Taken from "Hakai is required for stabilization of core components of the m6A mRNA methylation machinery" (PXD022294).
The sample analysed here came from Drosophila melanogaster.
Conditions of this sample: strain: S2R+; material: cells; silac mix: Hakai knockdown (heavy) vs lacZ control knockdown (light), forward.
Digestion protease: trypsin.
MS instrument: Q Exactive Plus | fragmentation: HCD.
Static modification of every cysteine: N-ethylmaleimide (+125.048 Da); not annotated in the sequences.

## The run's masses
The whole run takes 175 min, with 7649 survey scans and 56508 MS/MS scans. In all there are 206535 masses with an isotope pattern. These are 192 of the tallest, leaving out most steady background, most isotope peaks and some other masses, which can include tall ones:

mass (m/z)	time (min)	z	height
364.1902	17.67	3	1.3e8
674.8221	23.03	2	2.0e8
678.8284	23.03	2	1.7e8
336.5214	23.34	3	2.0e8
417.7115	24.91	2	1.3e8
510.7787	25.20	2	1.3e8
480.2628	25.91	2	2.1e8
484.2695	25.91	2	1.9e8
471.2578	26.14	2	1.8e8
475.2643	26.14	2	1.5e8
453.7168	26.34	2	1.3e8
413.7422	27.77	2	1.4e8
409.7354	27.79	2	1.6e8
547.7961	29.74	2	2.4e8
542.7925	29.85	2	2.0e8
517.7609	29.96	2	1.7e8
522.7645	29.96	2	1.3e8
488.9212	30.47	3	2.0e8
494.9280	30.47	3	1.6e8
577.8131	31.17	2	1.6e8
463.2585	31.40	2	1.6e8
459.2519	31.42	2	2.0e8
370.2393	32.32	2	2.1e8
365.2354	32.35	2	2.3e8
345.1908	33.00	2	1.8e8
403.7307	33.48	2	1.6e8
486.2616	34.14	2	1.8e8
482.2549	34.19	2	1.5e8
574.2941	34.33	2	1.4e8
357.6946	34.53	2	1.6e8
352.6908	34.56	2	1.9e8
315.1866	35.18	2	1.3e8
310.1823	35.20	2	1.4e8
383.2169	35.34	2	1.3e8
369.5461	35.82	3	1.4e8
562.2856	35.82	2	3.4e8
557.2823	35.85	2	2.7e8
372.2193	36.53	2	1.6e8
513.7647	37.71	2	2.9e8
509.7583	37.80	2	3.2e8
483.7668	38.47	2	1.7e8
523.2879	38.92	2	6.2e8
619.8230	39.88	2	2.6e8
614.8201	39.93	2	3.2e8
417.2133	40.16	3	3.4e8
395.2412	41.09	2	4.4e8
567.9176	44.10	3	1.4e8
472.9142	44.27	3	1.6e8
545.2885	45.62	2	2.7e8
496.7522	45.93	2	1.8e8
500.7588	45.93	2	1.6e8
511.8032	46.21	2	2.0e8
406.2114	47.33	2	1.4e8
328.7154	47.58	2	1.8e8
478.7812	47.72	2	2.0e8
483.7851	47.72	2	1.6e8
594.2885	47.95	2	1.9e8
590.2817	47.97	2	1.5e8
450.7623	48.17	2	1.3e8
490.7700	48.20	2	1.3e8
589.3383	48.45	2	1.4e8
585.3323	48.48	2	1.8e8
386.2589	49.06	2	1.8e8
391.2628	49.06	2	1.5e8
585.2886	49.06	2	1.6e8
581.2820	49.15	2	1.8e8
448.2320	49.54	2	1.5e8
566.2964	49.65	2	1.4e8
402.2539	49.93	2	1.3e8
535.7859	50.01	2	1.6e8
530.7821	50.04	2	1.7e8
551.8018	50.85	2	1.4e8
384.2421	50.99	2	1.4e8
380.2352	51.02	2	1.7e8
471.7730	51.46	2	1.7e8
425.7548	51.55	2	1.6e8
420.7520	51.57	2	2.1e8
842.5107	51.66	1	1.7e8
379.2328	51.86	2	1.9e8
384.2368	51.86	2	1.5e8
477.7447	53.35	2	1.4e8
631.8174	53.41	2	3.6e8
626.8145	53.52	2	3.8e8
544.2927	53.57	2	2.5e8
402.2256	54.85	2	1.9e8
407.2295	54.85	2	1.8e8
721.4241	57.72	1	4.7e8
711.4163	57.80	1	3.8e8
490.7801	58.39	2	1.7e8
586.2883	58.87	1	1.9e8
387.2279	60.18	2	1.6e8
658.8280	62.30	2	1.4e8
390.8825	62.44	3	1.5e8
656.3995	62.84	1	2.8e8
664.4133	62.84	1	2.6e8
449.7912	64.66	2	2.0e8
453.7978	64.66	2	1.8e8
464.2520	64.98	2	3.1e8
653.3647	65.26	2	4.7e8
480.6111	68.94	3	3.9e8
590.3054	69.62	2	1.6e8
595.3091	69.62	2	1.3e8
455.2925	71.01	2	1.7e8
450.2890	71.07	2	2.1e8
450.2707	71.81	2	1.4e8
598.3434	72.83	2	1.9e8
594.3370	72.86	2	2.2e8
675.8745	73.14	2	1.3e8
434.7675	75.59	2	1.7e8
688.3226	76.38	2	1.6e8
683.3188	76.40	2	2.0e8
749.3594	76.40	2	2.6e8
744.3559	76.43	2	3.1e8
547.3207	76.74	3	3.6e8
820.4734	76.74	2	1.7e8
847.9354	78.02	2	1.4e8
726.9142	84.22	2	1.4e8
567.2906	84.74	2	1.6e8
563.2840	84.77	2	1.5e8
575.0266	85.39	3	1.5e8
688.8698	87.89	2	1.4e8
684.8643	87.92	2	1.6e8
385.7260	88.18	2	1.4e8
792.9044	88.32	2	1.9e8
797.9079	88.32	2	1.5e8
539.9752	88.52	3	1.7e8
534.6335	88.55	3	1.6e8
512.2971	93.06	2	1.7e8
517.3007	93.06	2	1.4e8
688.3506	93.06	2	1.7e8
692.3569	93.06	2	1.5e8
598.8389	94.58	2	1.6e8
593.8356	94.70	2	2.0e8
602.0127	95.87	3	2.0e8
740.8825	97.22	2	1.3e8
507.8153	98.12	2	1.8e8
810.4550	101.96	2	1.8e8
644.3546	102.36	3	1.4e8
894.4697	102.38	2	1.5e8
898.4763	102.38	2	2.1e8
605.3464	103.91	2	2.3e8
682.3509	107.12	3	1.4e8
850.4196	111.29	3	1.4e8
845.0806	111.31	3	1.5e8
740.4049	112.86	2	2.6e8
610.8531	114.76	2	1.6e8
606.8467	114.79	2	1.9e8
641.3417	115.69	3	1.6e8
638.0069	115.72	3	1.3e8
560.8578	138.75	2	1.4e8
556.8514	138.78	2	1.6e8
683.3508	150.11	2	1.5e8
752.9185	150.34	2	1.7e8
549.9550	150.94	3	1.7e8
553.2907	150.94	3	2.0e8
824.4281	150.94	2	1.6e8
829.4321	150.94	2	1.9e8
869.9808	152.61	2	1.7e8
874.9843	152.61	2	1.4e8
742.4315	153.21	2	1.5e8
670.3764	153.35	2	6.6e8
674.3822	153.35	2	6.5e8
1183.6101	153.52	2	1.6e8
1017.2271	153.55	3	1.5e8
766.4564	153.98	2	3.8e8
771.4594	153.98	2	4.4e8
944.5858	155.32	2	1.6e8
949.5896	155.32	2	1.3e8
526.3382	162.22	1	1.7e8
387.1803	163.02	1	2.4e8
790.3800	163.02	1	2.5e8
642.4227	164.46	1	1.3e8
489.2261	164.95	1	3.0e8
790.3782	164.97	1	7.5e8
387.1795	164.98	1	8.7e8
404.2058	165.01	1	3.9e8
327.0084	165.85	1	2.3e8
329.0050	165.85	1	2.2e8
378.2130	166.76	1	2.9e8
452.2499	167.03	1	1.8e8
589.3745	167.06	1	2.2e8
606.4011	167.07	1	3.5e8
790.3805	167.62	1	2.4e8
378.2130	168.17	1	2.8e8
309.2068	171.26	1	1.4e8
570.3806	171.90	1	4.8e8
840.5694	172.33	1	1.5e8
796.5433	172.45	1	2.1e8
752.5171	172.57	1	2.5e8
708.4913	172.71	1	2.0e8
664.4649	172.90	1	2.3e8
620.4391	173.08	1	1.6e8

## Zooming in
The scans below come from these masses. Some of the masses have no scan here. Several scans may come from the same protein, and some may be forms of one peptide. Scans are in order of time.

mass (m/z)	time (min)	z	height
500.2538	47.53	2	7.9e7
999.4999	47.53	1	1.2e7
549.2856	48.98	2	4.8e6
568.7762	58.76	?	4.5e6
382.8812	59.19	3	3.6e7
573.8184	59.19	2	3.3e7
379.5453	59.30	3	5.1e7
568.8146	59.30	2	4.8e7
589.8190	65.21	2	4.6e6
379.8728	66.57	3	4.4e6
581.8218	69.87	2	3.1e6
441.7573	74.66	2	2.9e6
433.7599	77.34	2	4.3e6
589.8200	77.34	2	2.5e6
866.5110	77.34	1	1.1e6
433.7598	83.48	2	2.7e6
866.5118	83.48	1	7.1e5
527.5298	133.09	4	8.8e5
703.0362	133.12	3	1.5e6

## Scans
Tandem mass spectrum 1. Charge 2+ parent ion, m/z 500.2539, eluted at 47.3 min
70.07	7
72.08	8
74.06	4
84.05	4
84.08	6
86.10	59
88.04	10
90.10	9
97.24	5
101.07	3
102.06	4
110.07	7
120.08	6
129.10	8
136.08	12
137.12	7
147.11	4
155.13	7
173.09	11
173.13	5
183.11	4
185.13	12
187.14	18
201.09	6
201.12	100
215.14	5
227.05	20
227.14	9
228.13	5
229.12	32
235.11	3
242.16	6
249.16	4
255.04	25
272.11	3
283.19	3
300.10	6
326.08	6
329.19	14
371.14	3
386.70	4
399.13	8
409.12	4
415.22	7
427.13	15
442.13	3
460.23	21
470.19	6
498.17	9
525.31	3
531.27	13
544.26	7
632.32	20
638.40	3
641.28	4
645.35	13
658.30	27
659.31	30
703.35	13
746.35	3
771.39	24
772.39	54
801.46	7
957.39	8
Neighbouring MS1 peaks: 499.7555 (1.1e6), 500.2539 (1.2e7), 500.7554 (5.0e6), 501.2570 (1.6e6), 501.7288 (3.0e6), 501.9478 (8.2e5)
Peak identities: y1+ (185.13), y3+ (415.22), y4+ (544.26), y5+ (658.30), y6+ (771.39), b2+ (229.12), y5-NH3+ (641.28), a1+ (88.04), a2+ (201.12), imm(T) (74.06), imm(E-H2O) (84.05), imm(L/I) (86.10), imm(E) (102.06)
Plausible peptides:
1. DILNETER[Label:13C(6)15N(4)]	0.99
Source protein: T-complex protein 1 subunit gamma (CCT3, P48605)

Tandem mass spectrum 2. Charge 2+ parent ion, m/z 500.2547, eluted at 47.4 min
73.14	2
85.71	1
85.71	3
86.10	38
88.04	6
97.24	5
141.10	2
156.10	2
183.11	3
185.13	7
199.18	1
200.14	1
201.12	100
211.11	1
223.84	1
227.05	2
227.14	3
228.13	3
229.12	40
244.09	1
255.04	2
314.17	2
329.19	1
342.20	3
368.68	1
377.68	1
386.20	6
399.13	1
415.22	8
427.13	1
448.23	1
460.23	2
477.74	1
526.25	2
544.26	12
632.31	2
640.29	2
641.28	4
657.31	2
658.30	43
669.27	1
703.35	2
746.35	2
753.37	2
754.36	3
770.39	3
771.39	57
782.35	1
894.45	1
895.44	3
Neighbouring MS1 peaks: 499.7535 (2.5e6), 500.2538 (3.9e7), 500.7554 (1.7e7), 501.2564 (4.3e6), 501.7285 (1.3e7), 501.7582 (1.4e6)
Same precursor as scan 1 and at about the same time. Shared peaks include that scan's b2+, y1+, y3+, y4+, y5+ and y6+.
Peak identities: y1+ (185.13), y2+ (314.17), y3+ (415.22), y4+ (544.26), y5+ (658.30), y6+ (771.39), y6++ (386.20), b2+ (229.12), b3+ (342.20), y4-H2O+ (526.25), y5-H2O+ (640.29), y5-NH3+ (641.28), y6-H2O+ (753.37), y6-NH3+ (754.36), y6-NH3++ (377.68), b2-H2O+ (211.11), a1+ (88.04), a2+ (201.12), internal LN-CO (200.14), internal LN (228.13), internal NE (244.09), imm(L/I) (86.10)
Plausible peptides:
1. DILNETER[Label:13C(6)15N(4)]	0.99
Source protein: T-complex protein 1 subunit gamma (CCT3, P48605)

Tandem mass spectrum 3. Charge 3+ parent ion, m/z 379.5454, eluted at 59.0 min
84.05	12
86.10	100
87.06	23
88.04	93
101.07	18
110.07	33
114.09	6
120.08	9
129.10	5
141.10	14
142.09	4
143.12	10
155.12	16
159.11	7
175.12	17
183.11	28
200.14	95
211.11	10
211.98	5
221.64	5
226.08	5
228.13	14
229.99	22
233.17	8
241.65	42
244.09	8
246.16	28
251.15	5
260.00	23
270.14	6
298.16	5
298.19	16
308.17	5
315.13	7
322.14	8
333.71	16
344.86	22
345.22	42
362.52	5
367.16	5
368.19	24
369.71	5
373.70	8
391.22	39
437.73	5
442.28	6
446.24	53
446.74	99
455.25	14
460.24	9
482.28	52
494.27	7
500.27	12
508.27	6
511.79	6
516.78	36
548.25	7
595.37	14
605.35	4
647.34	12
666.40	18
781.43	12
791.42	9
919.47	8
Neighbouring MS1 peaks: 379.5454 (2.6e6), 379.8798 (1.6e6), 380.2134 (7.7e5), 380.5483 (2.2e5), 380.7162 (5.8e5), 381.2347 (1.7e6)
Peak identities: y1+ (175.12), y2+ (246.16), y3+ (345.22), y4+ (482.28), y4++ (241.65), y5+ (595.37), y5++ (298.19), y6+ (666.40), y6++ (333.71), y7+ (781.43), y7++ (391.22), y8++ (455.25), y9++ (511.79), b2+ (228.13), y8-NH3++ (446.74), b2-NH3+ (211.11), a1+ (87.06), a2+ (200.14), internal QD (244.09), internal LH (251.15), internal HVA (308.17), internal QDA (315.13), imm(Q-NH3) (84.05), imm(L/I) (86.10), imm(D) (88.04), imm(Q) (101.07), imm(H) (110.07)
Plausible peptides:
1. NLQDALHVAR	0.99
Source protein: T-complex protein 1 subunit gamma (CCT3, P48605)

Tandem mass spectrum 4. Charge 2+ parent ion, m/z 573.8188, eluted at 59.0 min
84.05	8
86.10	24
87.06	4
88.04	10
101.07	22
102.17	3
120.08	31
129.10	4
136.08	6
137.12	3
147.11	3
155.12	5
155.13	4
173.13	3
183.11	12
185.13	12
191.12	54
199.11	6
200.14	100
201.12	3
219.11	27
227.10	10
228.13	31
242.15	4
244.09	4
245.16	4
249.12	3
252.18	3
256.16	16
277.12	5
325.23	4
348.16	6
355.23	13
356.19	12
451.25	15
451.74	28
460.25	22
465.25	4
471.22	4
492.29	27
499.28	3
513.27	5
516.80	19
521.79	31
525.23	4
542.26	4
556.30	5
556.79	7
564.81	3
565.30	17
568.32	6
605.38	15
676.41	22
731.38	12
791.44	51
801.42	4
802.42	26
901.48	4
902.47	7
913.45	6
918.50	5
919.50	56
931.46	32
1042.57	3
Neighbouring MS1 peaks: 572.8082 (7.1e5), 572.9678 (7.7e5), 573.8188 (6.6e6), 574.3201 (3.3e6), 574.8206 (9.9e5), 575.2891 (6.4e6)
Against scan 3, the neutral mass is about 10.01 Da heavier. The peaks in common include scan 3's b2+. Moved by the same mass: scan 3's y1+ to 185.13, y2+ to 256.16, y3+ to 355.23, y4+ to 492.29, y5+ to 605.38.
Peak identities: y1+ (185.13), y2+ (256.16), y3+ (355.23), y4+ (492.29), y5+ (605.38), y6+ (676.41), y7+ (791.44), y8+ (919.50), y8++ (460.25), y9++ (516.80), b2+ (228.13), b3+ (356.19), b4+ (471.22), b5+ (542.26), y8-H2O+ (901.48), y8-NH3+ (902.47), y8-H2O++ (451.25), y8-NH3++ (451.74), b5-NH3+ (525.23), a1+ (87.06), a2+ (200.14), precursor-H2O++ (564.81), precursor-NH3++ (565.30), internal LQ (242.15), internal QD (244.09), imm(Q-NH3) (84.05), imm(L/I) (86.10), imm(D) (88.04), imm(Q) (101.07)
Plausible peptides:
1. NLQDALHVAR[Label:13C(6)15N(4)]	0.99
Source protein: T-complex protein 1 subunit gamma (CCT3, P48605)

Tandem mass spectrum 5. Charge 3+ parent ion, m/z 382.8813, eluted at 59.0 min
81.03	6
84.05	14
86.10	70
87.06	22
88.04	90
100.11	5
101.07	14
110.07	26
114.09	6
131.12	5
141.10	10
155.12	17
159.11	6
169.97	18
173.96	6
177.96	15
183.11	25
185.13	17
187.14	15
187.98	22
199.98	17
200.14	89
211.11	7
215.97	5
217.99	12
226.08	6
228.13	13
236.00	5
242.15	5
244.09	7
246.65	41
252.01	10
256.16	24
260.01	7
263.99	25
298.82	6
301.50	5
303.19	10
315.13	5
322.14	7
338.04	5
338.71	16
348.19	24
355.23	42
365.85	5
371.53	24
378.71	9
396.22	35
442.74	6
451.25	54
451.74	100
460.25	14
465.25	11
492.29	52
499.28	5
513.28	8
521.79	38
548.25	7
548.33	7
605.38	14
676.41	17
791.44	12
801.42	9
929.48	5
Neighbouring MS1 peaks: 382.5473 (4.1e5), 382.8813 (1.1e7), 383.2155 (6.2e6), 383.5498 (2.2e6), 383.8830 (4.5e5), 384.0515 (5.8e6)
The same neutral mass as scan 4, in a different charge state and at about the same time. Recurring here: that scan's y1+, y2+, y3+, y4+, y5+, y6+, y7+ and y8++.
Peak identities: y1+ (185.13), y2+ (256.16), y3+ (355.23), y4+ (492.29), y4++ (246.65), y5+ (605.38), y5++ (303.19), y6+ (676.41), y6++ (338.71), y7+ (791.44), y7++ (396.22), y8++ (460.25), b2+ (228.13), y8-H2O++ (451.25), y8-NH3++ (451.74), b2-NH3+ (211.11), a1+ (87.06), a2+ (200.14), internal LQ (242.15), internal QD (244.09), internal QDA (315.13), imm(Q-NH3) (84.05), imm(L/I) (86.10), imm(D) (88.04), imm(Q) (101.07), imm(H) (110.07)
Plausible peptides:
1. NLQDALHVAR[Label:13C(6)15N(4)]	0.99
Source protein: T-complex protein 1 subunit gamma (CCT3, P48605)

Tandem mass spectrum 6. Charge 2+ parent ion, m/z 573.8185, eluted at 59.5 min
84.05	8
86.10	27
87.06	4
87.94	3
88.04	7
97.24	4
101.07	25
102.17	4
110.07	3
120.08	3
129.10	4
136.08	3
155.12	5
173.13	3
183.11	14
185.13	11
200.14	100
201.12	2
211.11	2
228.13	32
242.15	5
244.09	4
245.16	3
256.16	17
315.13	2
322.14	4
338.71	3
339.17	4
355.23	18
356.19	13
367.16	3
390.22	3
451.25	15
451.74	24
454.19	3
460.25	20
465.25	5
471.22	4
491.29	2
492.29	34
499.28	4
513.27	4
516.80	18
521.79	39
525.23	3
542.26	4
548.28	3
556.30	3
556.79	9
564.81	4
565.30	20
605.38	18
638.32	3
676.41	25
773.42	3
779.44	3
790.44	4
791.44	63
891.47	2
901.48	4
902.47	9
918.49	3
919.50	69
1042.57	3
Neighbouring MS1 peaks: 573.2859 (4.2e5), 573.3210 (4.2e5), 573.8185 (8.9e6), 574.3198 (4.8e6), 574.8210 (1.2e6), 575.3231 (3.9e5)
Same neutral mass as scan 5, at another charge and at about the same time. The peaks in common include that scan's y2+, y3+, y4+, y5+, y6+, y6++, y7+ and y8++.
Peak identities: y1+ (185.13), y2+ (256.16), y3+ (355.23), y4+ (492.29), y5+ (605.38), y6+ (676.41), y6++ (338.71), y7+ (791.44), y8+ (919.50), y8++ (460.25), y9++ (516.80), b2+ (228.13), b3+ (356.19), b4+ (471.22), b5+ (542.26), b8+ (891.47), y7-H2O+ (773.42), y8-H2O+ (901.48), y8-NH3+ (902.47), y8-H2O++ (451.25), y8-NH3++ (451.74), b2-NH3+ (211.11), b3-NH3+ (339.17), b4-NH3+ (454.19), b5-NH3+ (525.23), b6-NH3+ (638.32), a1+ (87.06), a2+ (200.14), precursor-H2O++ (564.81), precursor-NH3++ (565.30), internal LQ (242.15), internal QD (244.09), internal QDA (315.13), imm(Q-NH3) (84.05), imm(L/I) (86.10), imm(D) (88.04), imm(Q) (101.07), imm(H) (110.07)
Plausible peptides:
1. NLQDALHVAR[Label:13C(6)15N(4)]	0.99
Source protein: T-complex protein 1 subunit gamma (CCT3, P48605)

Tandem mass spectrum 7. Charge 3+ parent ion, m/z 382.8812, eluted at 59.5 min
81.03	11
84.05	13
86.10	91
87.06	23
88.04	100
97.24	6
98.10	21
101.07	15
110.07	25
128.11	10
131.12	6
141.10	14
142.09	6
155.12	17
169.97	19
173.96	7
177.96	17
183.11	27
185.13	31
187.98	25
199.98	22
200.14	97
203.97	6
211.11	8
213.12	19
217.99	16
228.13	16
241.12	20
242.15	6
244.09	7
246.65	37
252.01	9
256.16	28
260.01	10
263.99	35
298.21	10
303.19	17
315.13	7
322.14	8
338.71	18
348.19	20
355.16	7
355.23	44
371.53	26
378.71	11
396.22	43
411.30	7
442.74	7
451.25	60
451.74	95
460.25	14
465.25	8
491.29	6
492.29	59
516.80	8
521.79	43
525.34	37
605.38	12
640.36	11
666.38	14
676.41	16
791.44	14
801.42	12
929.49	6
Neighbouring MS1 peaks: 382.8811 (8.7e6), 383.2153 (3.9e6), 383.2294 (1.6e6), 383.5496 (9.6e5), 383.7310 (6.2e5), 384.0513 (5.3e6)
Same precursor as scan 5 and at about the same time. Recurring here: that scan's y4++, y5+, y5++, y6+, y6++, y7+, y7++ and y8++.
Peak identities: y1+ (185.13), y2+ (256.16), y3+ (355.23), y4+ (492.29), y4++ (246.65), y5+ (605.38), y5++ (303.19), y6+ (676.41), y6++ (338.71), y7+ (791.44), y7++ (396.22), y8++ (460.25), y9++ (516.80), b2+ (228.13), y8-H2O++ (451.25), y8-NH3++ (451.74), b2-NH3+ (211.11), a1+ (87.06), a2+ (200.14), internal LQ (242.15), internal QD (244.09), internal QDA (315.13), imm(Q-NH3) (84.05), imm(L/I) (86.10), imm(D) (88.04), imm(Q) (101.07), imm(H) (110.07)
Plausible peptides:
1. NLQDALHVAR[Label:13C(6)15N(4)]	0.99
Source protein: T-complex protein 1 subunit gamma (CCT3, P48605)

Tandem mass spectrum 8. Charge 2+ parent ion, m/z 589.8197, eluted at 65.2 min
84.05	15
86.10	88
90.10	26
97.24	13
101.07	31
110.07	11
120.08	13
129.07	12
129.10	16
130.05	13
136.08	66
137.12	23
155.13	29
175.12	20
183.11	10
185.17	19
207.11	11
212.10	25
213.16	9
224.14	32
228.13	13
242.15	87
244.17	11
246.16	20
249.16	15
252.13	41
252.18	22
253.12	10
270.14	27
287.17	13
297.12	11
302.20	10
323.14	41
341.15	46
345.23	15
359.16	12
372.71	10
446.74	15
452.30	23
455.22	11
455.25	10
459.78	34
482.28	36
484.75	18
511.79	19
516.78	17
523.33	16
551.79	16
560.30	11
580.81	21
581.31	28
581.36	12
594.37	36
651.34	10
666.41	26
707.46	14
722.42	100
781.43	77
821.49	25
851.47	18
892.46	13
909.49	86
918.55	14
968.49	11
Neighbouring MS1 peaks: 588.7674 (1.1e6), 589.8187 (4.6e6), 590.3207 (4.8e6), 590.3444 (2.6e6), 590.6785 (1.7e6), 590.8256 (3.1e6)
Compared with scan 3, the neutral mass is about 42.01 Da heavier. The peaks in common include scan 3's y1+, y2+, y3+, y4+, y6+, y7+, y8++ and y9++. Shifted by that mass: scan 3's b2+ to 270.14.
Peak identities: y1+ (175.12), y2+ (246.16), y3+ (345.23), y4+ (482.28), y6+ (666.41), y7+ (781.43), y8+ (909.49), y8++ (455.25), y9++ (511.79), b2+ (270.14), y8-NH3+ (892.46), y8-NH3++ (446.74), b2-H2O+ (252.13), b2-NH3+ (253.12), a1+ (129.07), a2+ (242.15), precursor-H2O++ (580.81), precursor-NH3++ (581.31), imm(Q-NH3) (84.05), imm(L/I) (86.10), imm(Q) (101.07), imm(H) (110.07)
Plausible peptides:
1. [Acetyl]-NLQDALHVAR	0.75
Source protein: T-complex protein 1 subunit gamma (CCT3, P48605), if the peptide is right

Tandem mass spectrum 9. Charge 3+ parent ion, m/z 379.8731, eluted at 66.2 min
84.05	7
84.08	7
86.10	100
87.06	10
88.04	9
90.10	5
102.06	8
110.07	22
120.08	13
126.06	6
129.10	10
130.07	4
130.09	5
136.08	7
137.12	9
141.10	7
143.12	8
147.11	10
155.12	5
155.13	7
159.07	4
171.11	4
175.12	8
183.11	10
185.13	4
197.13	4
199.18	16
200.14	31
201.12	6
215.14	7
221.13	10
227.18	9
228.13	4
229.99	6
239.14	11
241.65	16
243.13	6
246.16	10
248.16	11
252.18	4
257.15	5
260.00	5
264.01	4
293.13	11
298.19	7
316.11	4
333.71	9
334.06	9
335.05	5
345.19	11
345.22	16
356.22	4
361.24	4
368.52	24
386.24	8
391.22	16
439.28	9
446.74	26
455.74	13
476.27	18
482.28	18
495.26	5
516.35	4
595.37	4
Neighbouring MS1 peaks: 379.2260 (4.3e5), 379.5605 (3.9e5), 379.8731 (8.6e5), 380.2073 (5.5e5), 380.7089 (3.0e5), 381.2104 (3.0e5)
Against scan 3, this peptide measures about 0.98 Da heavier. Shared peaks include scan 3's y2+, y3+, y4+, y4++, y5+, y5++, y6++ and y7++. Moved by the same mass, divided by the ion's charge: scan 3's y8++ to 455.74.
Peak identities: y1+ (175.12), y2+ (246.16), y3+ (345.22), y4+ (482.28), y4++ (241.65), y5+ (595.37), y5++ (298.19), y6++ (333.71), y7++ (391.22), y8++ (455.74), b2+ (228.13), a1+ (87.06), a2+ (200.14), internal VA-CO (143.12), internal VA (171.11), internal AL (185.13), internal LQ[Deamidated]-CO (215.14), internal LQ[Deamidated] (243.13), internal Q[Deamidated]DA (316.11), imm(L/I) (86.10), imm(D) (88.04), imm(H) (110.07)
Plausible peptides:
1. NLQ[Deamidated]DALHVAR	0.98
Source protein: T-complex protein 1 subunit gamma (CCT3, P48605)

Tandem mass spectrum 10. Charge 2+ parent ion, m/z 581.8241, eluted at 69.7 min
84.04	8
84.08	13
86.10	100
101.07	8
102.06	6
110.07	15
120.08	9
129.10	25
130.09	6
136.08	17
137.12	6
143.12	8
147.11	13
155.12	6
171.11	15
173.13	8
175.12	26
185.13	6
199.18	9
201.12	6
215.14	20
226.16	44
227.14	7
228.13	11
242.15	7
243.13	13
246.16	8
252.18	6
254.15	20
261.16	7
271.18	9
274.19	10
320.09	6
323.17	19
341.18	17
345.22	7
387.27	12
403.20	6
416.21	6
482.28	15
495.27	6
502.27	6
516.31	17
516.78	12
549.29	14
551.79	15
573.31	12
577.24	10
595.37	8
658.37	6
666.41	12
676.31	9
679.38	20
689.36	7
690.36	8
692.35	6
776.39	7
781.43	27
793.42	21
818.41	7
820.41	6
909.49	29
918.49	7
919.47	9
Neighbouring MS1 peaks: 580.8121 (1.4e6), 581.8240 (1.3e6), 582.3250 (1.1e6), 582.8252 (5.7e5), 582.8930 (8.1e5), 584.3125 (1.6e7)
Against scan 3, this peptide measures about 26.02 Da heavier. The peaks in common include that scan's y1+, y2+, y3+, y4+, y5+, y6+ and y7+. Moved by the same mass: scan 3's b2+ to 254.15.
Peak identities: y1+ (175.12), y2+ (246.16), y3+ (345.22), y4+ (482.28), y5+ (595.37), y6+ (666.41), y7+ (781.43), y8+ (909.49), b2+ (254.15), b7+ (818.41), a2+ (226.16), precursor-NH3++ (573.31), imm(Q-NH3) (84.04), imm(L/I) (86.10), imm(Q) (101.07), imm(H) (110.07)
Plausible peptides:
1. [Delta:H(2)C(2)]-NLQDALHVAR	0.85
Source protein: T-complex protein 1 subunit gamma (CCT3, P48605)

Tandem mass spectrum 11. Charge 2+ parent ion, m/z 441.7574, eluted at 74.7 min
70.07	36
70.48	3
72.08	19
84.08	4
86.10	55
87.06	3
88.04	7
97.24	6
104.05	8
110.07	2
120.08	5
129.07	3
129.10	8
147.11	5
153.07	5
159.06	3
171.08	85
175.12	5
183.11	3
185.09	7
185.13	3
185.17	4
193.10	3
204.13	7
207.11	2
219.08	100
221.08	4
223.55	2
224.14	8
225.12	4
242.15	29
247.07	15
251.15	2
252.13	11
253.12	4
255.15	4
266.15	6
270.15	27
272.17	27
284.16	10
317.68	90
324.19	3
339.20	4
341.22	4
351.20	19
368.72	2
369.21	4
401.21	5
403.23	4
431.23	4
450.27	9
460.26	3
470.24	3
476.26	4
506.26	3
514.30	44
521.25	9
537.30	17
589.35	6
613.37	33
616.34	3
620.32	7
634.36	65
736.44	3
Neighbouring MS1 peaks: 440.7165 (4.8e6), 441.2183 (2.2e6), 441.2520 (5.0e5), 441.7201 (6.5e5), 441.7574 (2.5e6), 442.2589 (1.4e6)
Peak identities: y1+ (175.12), y2+ (272.17), y3+ (401.21), y4+ (514.30), y5+ (613.37), b2+ (270.15), b3+ (369.21), y2-NH3+ (255.15), b2-H2O+ (252.13), b2-NH3+ (253.12), b3-H2O+ (351.20), a1+ (129.07), a2+ (242.15), a3+ (341.22), imm(P) (70.07), imm(V) (72.08), imm(L/I) (86.10), imm(N) (87.06)
Plausible peptides:
1. [Acetyl]-NLVLEPR	0.55
Source protein: T-complex protein 1 subunit gamma (CCT3, P48605), if the peptide is right

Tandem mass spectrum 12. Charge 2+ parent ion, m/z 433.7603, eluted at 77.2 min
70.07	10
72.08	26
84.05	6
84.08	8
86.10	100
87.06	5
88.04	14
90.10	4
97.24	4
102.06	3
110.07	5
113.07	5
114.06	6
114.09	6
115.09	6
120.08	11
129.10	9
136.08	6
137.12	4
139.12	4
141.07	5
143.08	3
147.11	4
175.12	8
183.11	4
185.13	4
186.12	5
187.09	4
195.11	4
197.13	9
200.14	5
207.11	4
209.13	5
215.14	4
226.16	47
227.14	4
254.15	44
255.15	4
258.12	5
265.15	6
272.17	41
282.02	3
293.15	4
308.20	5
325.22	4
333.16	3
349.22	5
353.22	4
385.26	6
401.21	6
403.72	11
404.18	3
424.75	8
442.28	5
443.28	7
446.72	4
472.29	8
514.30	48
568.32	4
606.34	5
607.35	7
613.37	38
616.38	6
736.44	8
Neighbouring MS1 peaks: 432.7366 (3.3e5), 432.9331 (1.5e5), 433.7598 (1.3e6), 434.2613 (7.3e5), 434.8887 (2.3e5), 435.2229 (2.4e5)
Peak identities: y1+ (175.12), y2+ (272.17), y3+ (401.21), y4+ (514.30), y5+ (613.37), b1+ (141.07), b2+ (254.15), b3+ (353.22), y2-NH3+ (255.15), a1+ (113.07), a2+ (226.16), a3+ (325.22), precursor-H2O++ (424.75), imm(P) (70.07), imm(V) (72.08), imm(E-H2O) (84.05), imm(L/I) (86.10), imm(N) (87.06), imm(E) (102.06)
Plausible peptides:
1. [Delta:H(2)C(2)]-NLVLEPR	0.85
Source protein: T-complex protein 1 subunit gamma (CCT3, P48605)

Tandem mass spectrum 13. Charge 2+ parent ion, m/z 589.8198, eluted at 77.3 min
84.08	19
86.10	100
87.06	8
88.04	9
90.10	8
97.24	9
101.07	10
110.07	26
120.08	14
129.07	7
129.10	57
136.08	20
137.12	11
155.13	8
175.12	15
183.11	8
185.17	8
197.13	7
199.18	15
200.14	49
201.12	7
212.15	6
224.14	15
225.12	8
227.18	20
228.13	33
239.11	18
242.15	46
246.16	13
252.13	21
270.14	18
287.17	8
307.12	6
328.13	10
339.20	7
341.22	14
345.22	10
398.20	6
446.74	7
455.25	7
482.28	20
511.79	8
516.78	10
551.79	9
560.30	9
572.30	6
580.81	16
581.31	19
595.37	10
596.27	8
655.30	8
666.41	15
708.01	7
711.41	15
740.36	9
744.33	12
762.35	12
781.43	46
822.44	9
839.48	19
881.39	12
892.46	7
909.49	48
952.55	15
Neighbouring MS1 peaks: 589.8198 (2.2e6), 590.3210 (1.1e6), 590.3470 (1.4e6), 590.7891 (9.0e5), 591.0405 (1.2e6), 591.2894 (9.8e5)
Relative to scan 3, the neutral mass is about 42.01 Da heavier. The peaks in common include that scan's y2+, y3+, y4+, y5+, y6+, y7+, y8++ and y9++. Shifted by that mass: scan 3's b2+ to 270.14.
Peak identities: y1+ (175.12), y2+ (246.16), y3+ (345.22), y4+ (482.28), y5+ (595.37), y6+ (666.41), y7+ (781.43), y8+ (909.49), y8++ (455.25), y9++ (511.79), b2+ (270.14), b3+ (398.20), y8-NH3+ (892.46), y8-NH3++ (446.74), b2-H2O+ (252.13), a1+ (129.07), a2+ (242.15), precursor-H2O++ (580.81), precursor-NH3++ (581.31), imm(L/I) (86.10), imm(N) (87.06), imm(D) (88.04), imm(Q) (101.07), imm(H) (110.07)
Plausible peptides:
1. [Acetyl]-NLQDALHVAR	0.85
Source protein: T-complex protein 1 subunit gamma (CCT3, P48605)

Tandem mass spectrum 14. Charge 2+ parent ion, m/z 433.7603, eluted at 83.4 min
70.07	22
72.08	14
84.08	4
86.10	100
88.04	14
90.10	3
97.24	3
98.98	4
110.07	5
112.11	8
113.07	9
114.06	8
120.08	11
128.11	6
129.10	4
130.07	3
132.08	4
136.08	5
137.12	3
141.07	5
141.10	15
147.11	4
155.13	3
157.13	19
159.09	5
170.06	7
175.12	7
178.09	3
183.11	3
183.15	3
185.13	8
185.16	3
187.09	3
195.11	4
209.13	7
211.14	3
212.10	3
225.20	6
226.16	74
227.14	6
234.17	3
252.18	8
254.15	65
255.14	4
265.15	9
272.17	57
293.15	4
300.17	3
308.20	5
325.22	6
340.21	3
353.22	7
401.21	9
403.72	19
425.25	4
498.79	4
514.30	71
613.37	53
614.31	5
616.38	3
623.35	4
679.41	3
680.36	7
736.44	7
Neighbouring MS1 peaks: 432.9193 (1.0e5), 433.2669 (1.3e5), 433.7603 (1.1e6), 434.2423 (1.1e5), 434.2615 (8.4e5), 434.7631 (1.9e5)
The same precursor as scan 12, but 6 min later. Shared peaks include that scan's b1+, b2+, b3+, y1+, y2+, y3+, y4+ and y5+.
Peak identities: y1+ (175.12), y2+ (272.17), y3+ (401.21), y4+ (514.30), y5+ (613.37), b1+ (141.07), b2+ (254.15), b3+ (353.22), y2-NH3+ (255.14), a1+ (113.07), a2+ (226.16), a3+ (325.22), precursor-NH3++ (425.25), imm(P) (70.07), imm(V) (72.08), imm(L/I) (86.10)
Plausible peptides:
1. [Delta:H(2)C(2)]-NLVLEPR	0.90
Source protein: T-complex protein 1 subunit gamma (CCT3, P48605)

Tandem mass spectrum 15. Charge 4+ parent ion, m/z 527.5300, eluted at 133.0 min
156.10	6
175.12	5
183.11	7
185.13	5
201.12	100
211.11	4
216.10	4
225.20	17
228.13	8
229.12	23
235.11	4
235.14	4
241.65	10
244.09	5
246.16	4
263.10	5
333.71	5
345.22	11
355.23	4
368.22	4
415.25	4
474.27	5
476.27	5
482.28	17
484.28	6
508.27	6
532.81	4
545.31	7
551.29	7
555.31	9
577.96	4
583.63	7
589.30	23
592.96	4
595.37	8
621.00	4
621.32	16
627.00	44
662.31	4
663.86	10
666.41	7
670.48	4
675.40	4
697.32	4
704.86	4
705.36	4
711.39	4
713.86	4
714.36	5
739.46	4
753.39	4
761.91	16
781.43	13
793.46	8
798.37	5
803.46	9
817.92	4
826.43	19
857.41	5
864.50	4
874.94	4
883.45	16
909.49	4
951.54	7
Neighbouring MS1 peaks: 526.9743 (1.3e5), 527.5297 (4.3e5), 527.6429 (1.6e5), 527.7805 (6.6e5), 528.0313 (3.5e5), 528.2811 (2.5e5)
Relative to scan 3, the neutral mass is about 970.48 Da heavier. Shared peaks include that scan's y2+, y3+, y4+, y4++, y5+, y6+, y6++ and y7+.
Peak identities: y1+ (175.12), y2+ (246.16), y3+ (345.22), y4+ (482.28), y4++ (241.65), y5+ (595.37), y6+ (666.41), y6++ (333.71), y7+ (781.43), y8+ (909.49), y12++ (711.39), y13++ (761.91), y13+++ (508.27), y14++ (826.43), y14+++ (551.29), y15++ (883.45), y15+++ (589.30), y16+++ (627.00), b2+ (229.12), b16+++ (621.32), y14-NH3++ (817.92), y15-NH3++ (874.94), b2-H2O+ (211.11), a2+ (201.12), internal AL (185.13), internal NE-CO (216.10), internal LN (228.13), internal NE (244.09)
Plausible peptides:
1. DILNETERNLQDALHVAR	0.99
Source protein: T-complex protein 1 subunit gamma (CCT3, P48605)

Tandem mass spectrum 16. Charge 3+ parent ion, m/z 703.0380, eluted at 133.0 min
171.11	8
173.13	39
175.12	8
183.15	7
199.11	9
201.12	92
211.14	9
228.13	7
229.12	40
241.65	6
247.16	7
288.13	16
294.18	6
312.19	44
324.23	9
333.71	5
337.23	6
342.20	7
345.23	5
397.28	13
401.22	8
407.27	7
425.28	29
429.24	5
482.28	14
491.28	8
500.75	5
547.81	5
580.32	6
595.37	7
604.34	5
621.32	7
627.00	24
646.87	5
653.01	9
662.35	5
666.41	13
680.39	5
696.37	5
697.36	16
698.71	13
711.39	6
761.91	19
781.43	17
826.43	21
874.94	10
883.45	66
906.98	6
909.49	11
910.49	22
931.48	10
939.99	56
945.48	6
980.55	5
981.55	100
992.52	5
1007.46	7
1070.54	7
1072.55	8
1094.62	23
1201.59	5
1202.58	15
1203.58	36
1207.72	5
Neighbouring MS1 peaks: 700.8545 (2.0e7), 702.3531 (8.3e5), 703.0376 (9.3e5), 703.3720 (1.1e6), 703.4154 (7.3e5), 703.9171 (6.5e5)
Same neutral mass as scan 15, in a different charge state and at about the same time. Shared peaks include scan 15's y6++, y7+, y8+, y12++, y13++, y14++, y15++ and y16+++.
Peak identities: y1+ (175.12), y3+ (345.23), y4+ (482.28), y4++ (241.65), y5+ (595.37), y6+ (666.41), y6++ (333.71), y7+ (781.43), y8+ (909.49), y11++ (646.87), y12++ (711.39), y13++ (761.91), y14++ (826.43), y15++ (883.45), y16++ (939.99), y16+++ (627.00), b2+ (229.12), b3+ (342.20), b16++ (931.48), y15-NH3++ (874.94), a2+ (201.12), precursor-NH3+++ (697.36), internal VA (171.11), internal LN (228.13)
Plausible peptides:
1. DILNETERNLQDALHVAR	0.99
Source protein: T-complex protein 1 subunit gamma (CCT3, P48605)

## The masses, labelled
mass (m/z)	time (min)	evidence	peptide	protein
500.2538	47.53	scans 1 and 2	DILNETER[Label:13C(6)15N(4)]	CCT3
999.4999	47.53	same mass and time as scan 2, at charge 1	DILNETER[Label:13C(6)15N(4)]	CCT3
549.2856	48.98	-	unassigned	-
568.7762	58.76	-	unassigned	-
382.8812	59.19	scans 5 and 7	NLQDALHVAR[Label:13C(6)15N(4)]	CCT3
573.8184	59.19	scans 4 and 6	NLQDALHVAR[Label:13C(6)15N(4)]	CCT3
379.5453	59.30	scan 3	NLQDALHVAR	CCT3
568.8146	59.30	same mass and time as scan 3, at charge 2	NLQDALHVAR	CCT3
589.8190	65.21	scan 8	[Acetyl]-NLQDALHVAR (uncertain)	CCT3, if the peptide is right
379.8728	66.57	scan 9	NLQ[Deamidated]DALHVAR	CCT3
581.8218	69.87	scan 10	[Delta:H(2)C(2)]-NLQDALHVAR	CCT3
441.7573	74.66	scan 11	[Acetyl]-NLVLEPR (uncertain)	CCT3, if the peptide is right
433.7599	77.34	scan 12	[Delta:H(2)C(2)]-NLVLEPR	CCT3
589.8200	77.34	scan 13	[Acetyl]-NLQDALHVAR	CCT3
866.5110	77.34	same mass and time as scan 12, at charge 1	[Delta:H(2)C(2)]-NLVLEPR	CCT3
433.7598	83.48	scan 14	[Delta:H(2)C(2)]-NLVLEPR	CCT3
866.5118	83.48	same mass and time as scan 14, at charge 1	[Delta:H(2)C(2)]-NLVLEPR	CCT3
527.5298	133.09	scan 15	DILNETERNLQDALHVAR	CCT3
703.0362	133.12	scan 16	DILNETERNLQDALHVAR	CCT3

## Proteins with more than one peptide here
- Scans 1, 2, 3, 4, 5, 6, 7, 9, 10, 12, 13, 14, 15 and 16: 4 peptides of T-complex protein 1 subunit gamma (CCT3, P48605). These scans cover residues 384-408 of its 544 residues. Scans 8 and 11 may belong here too.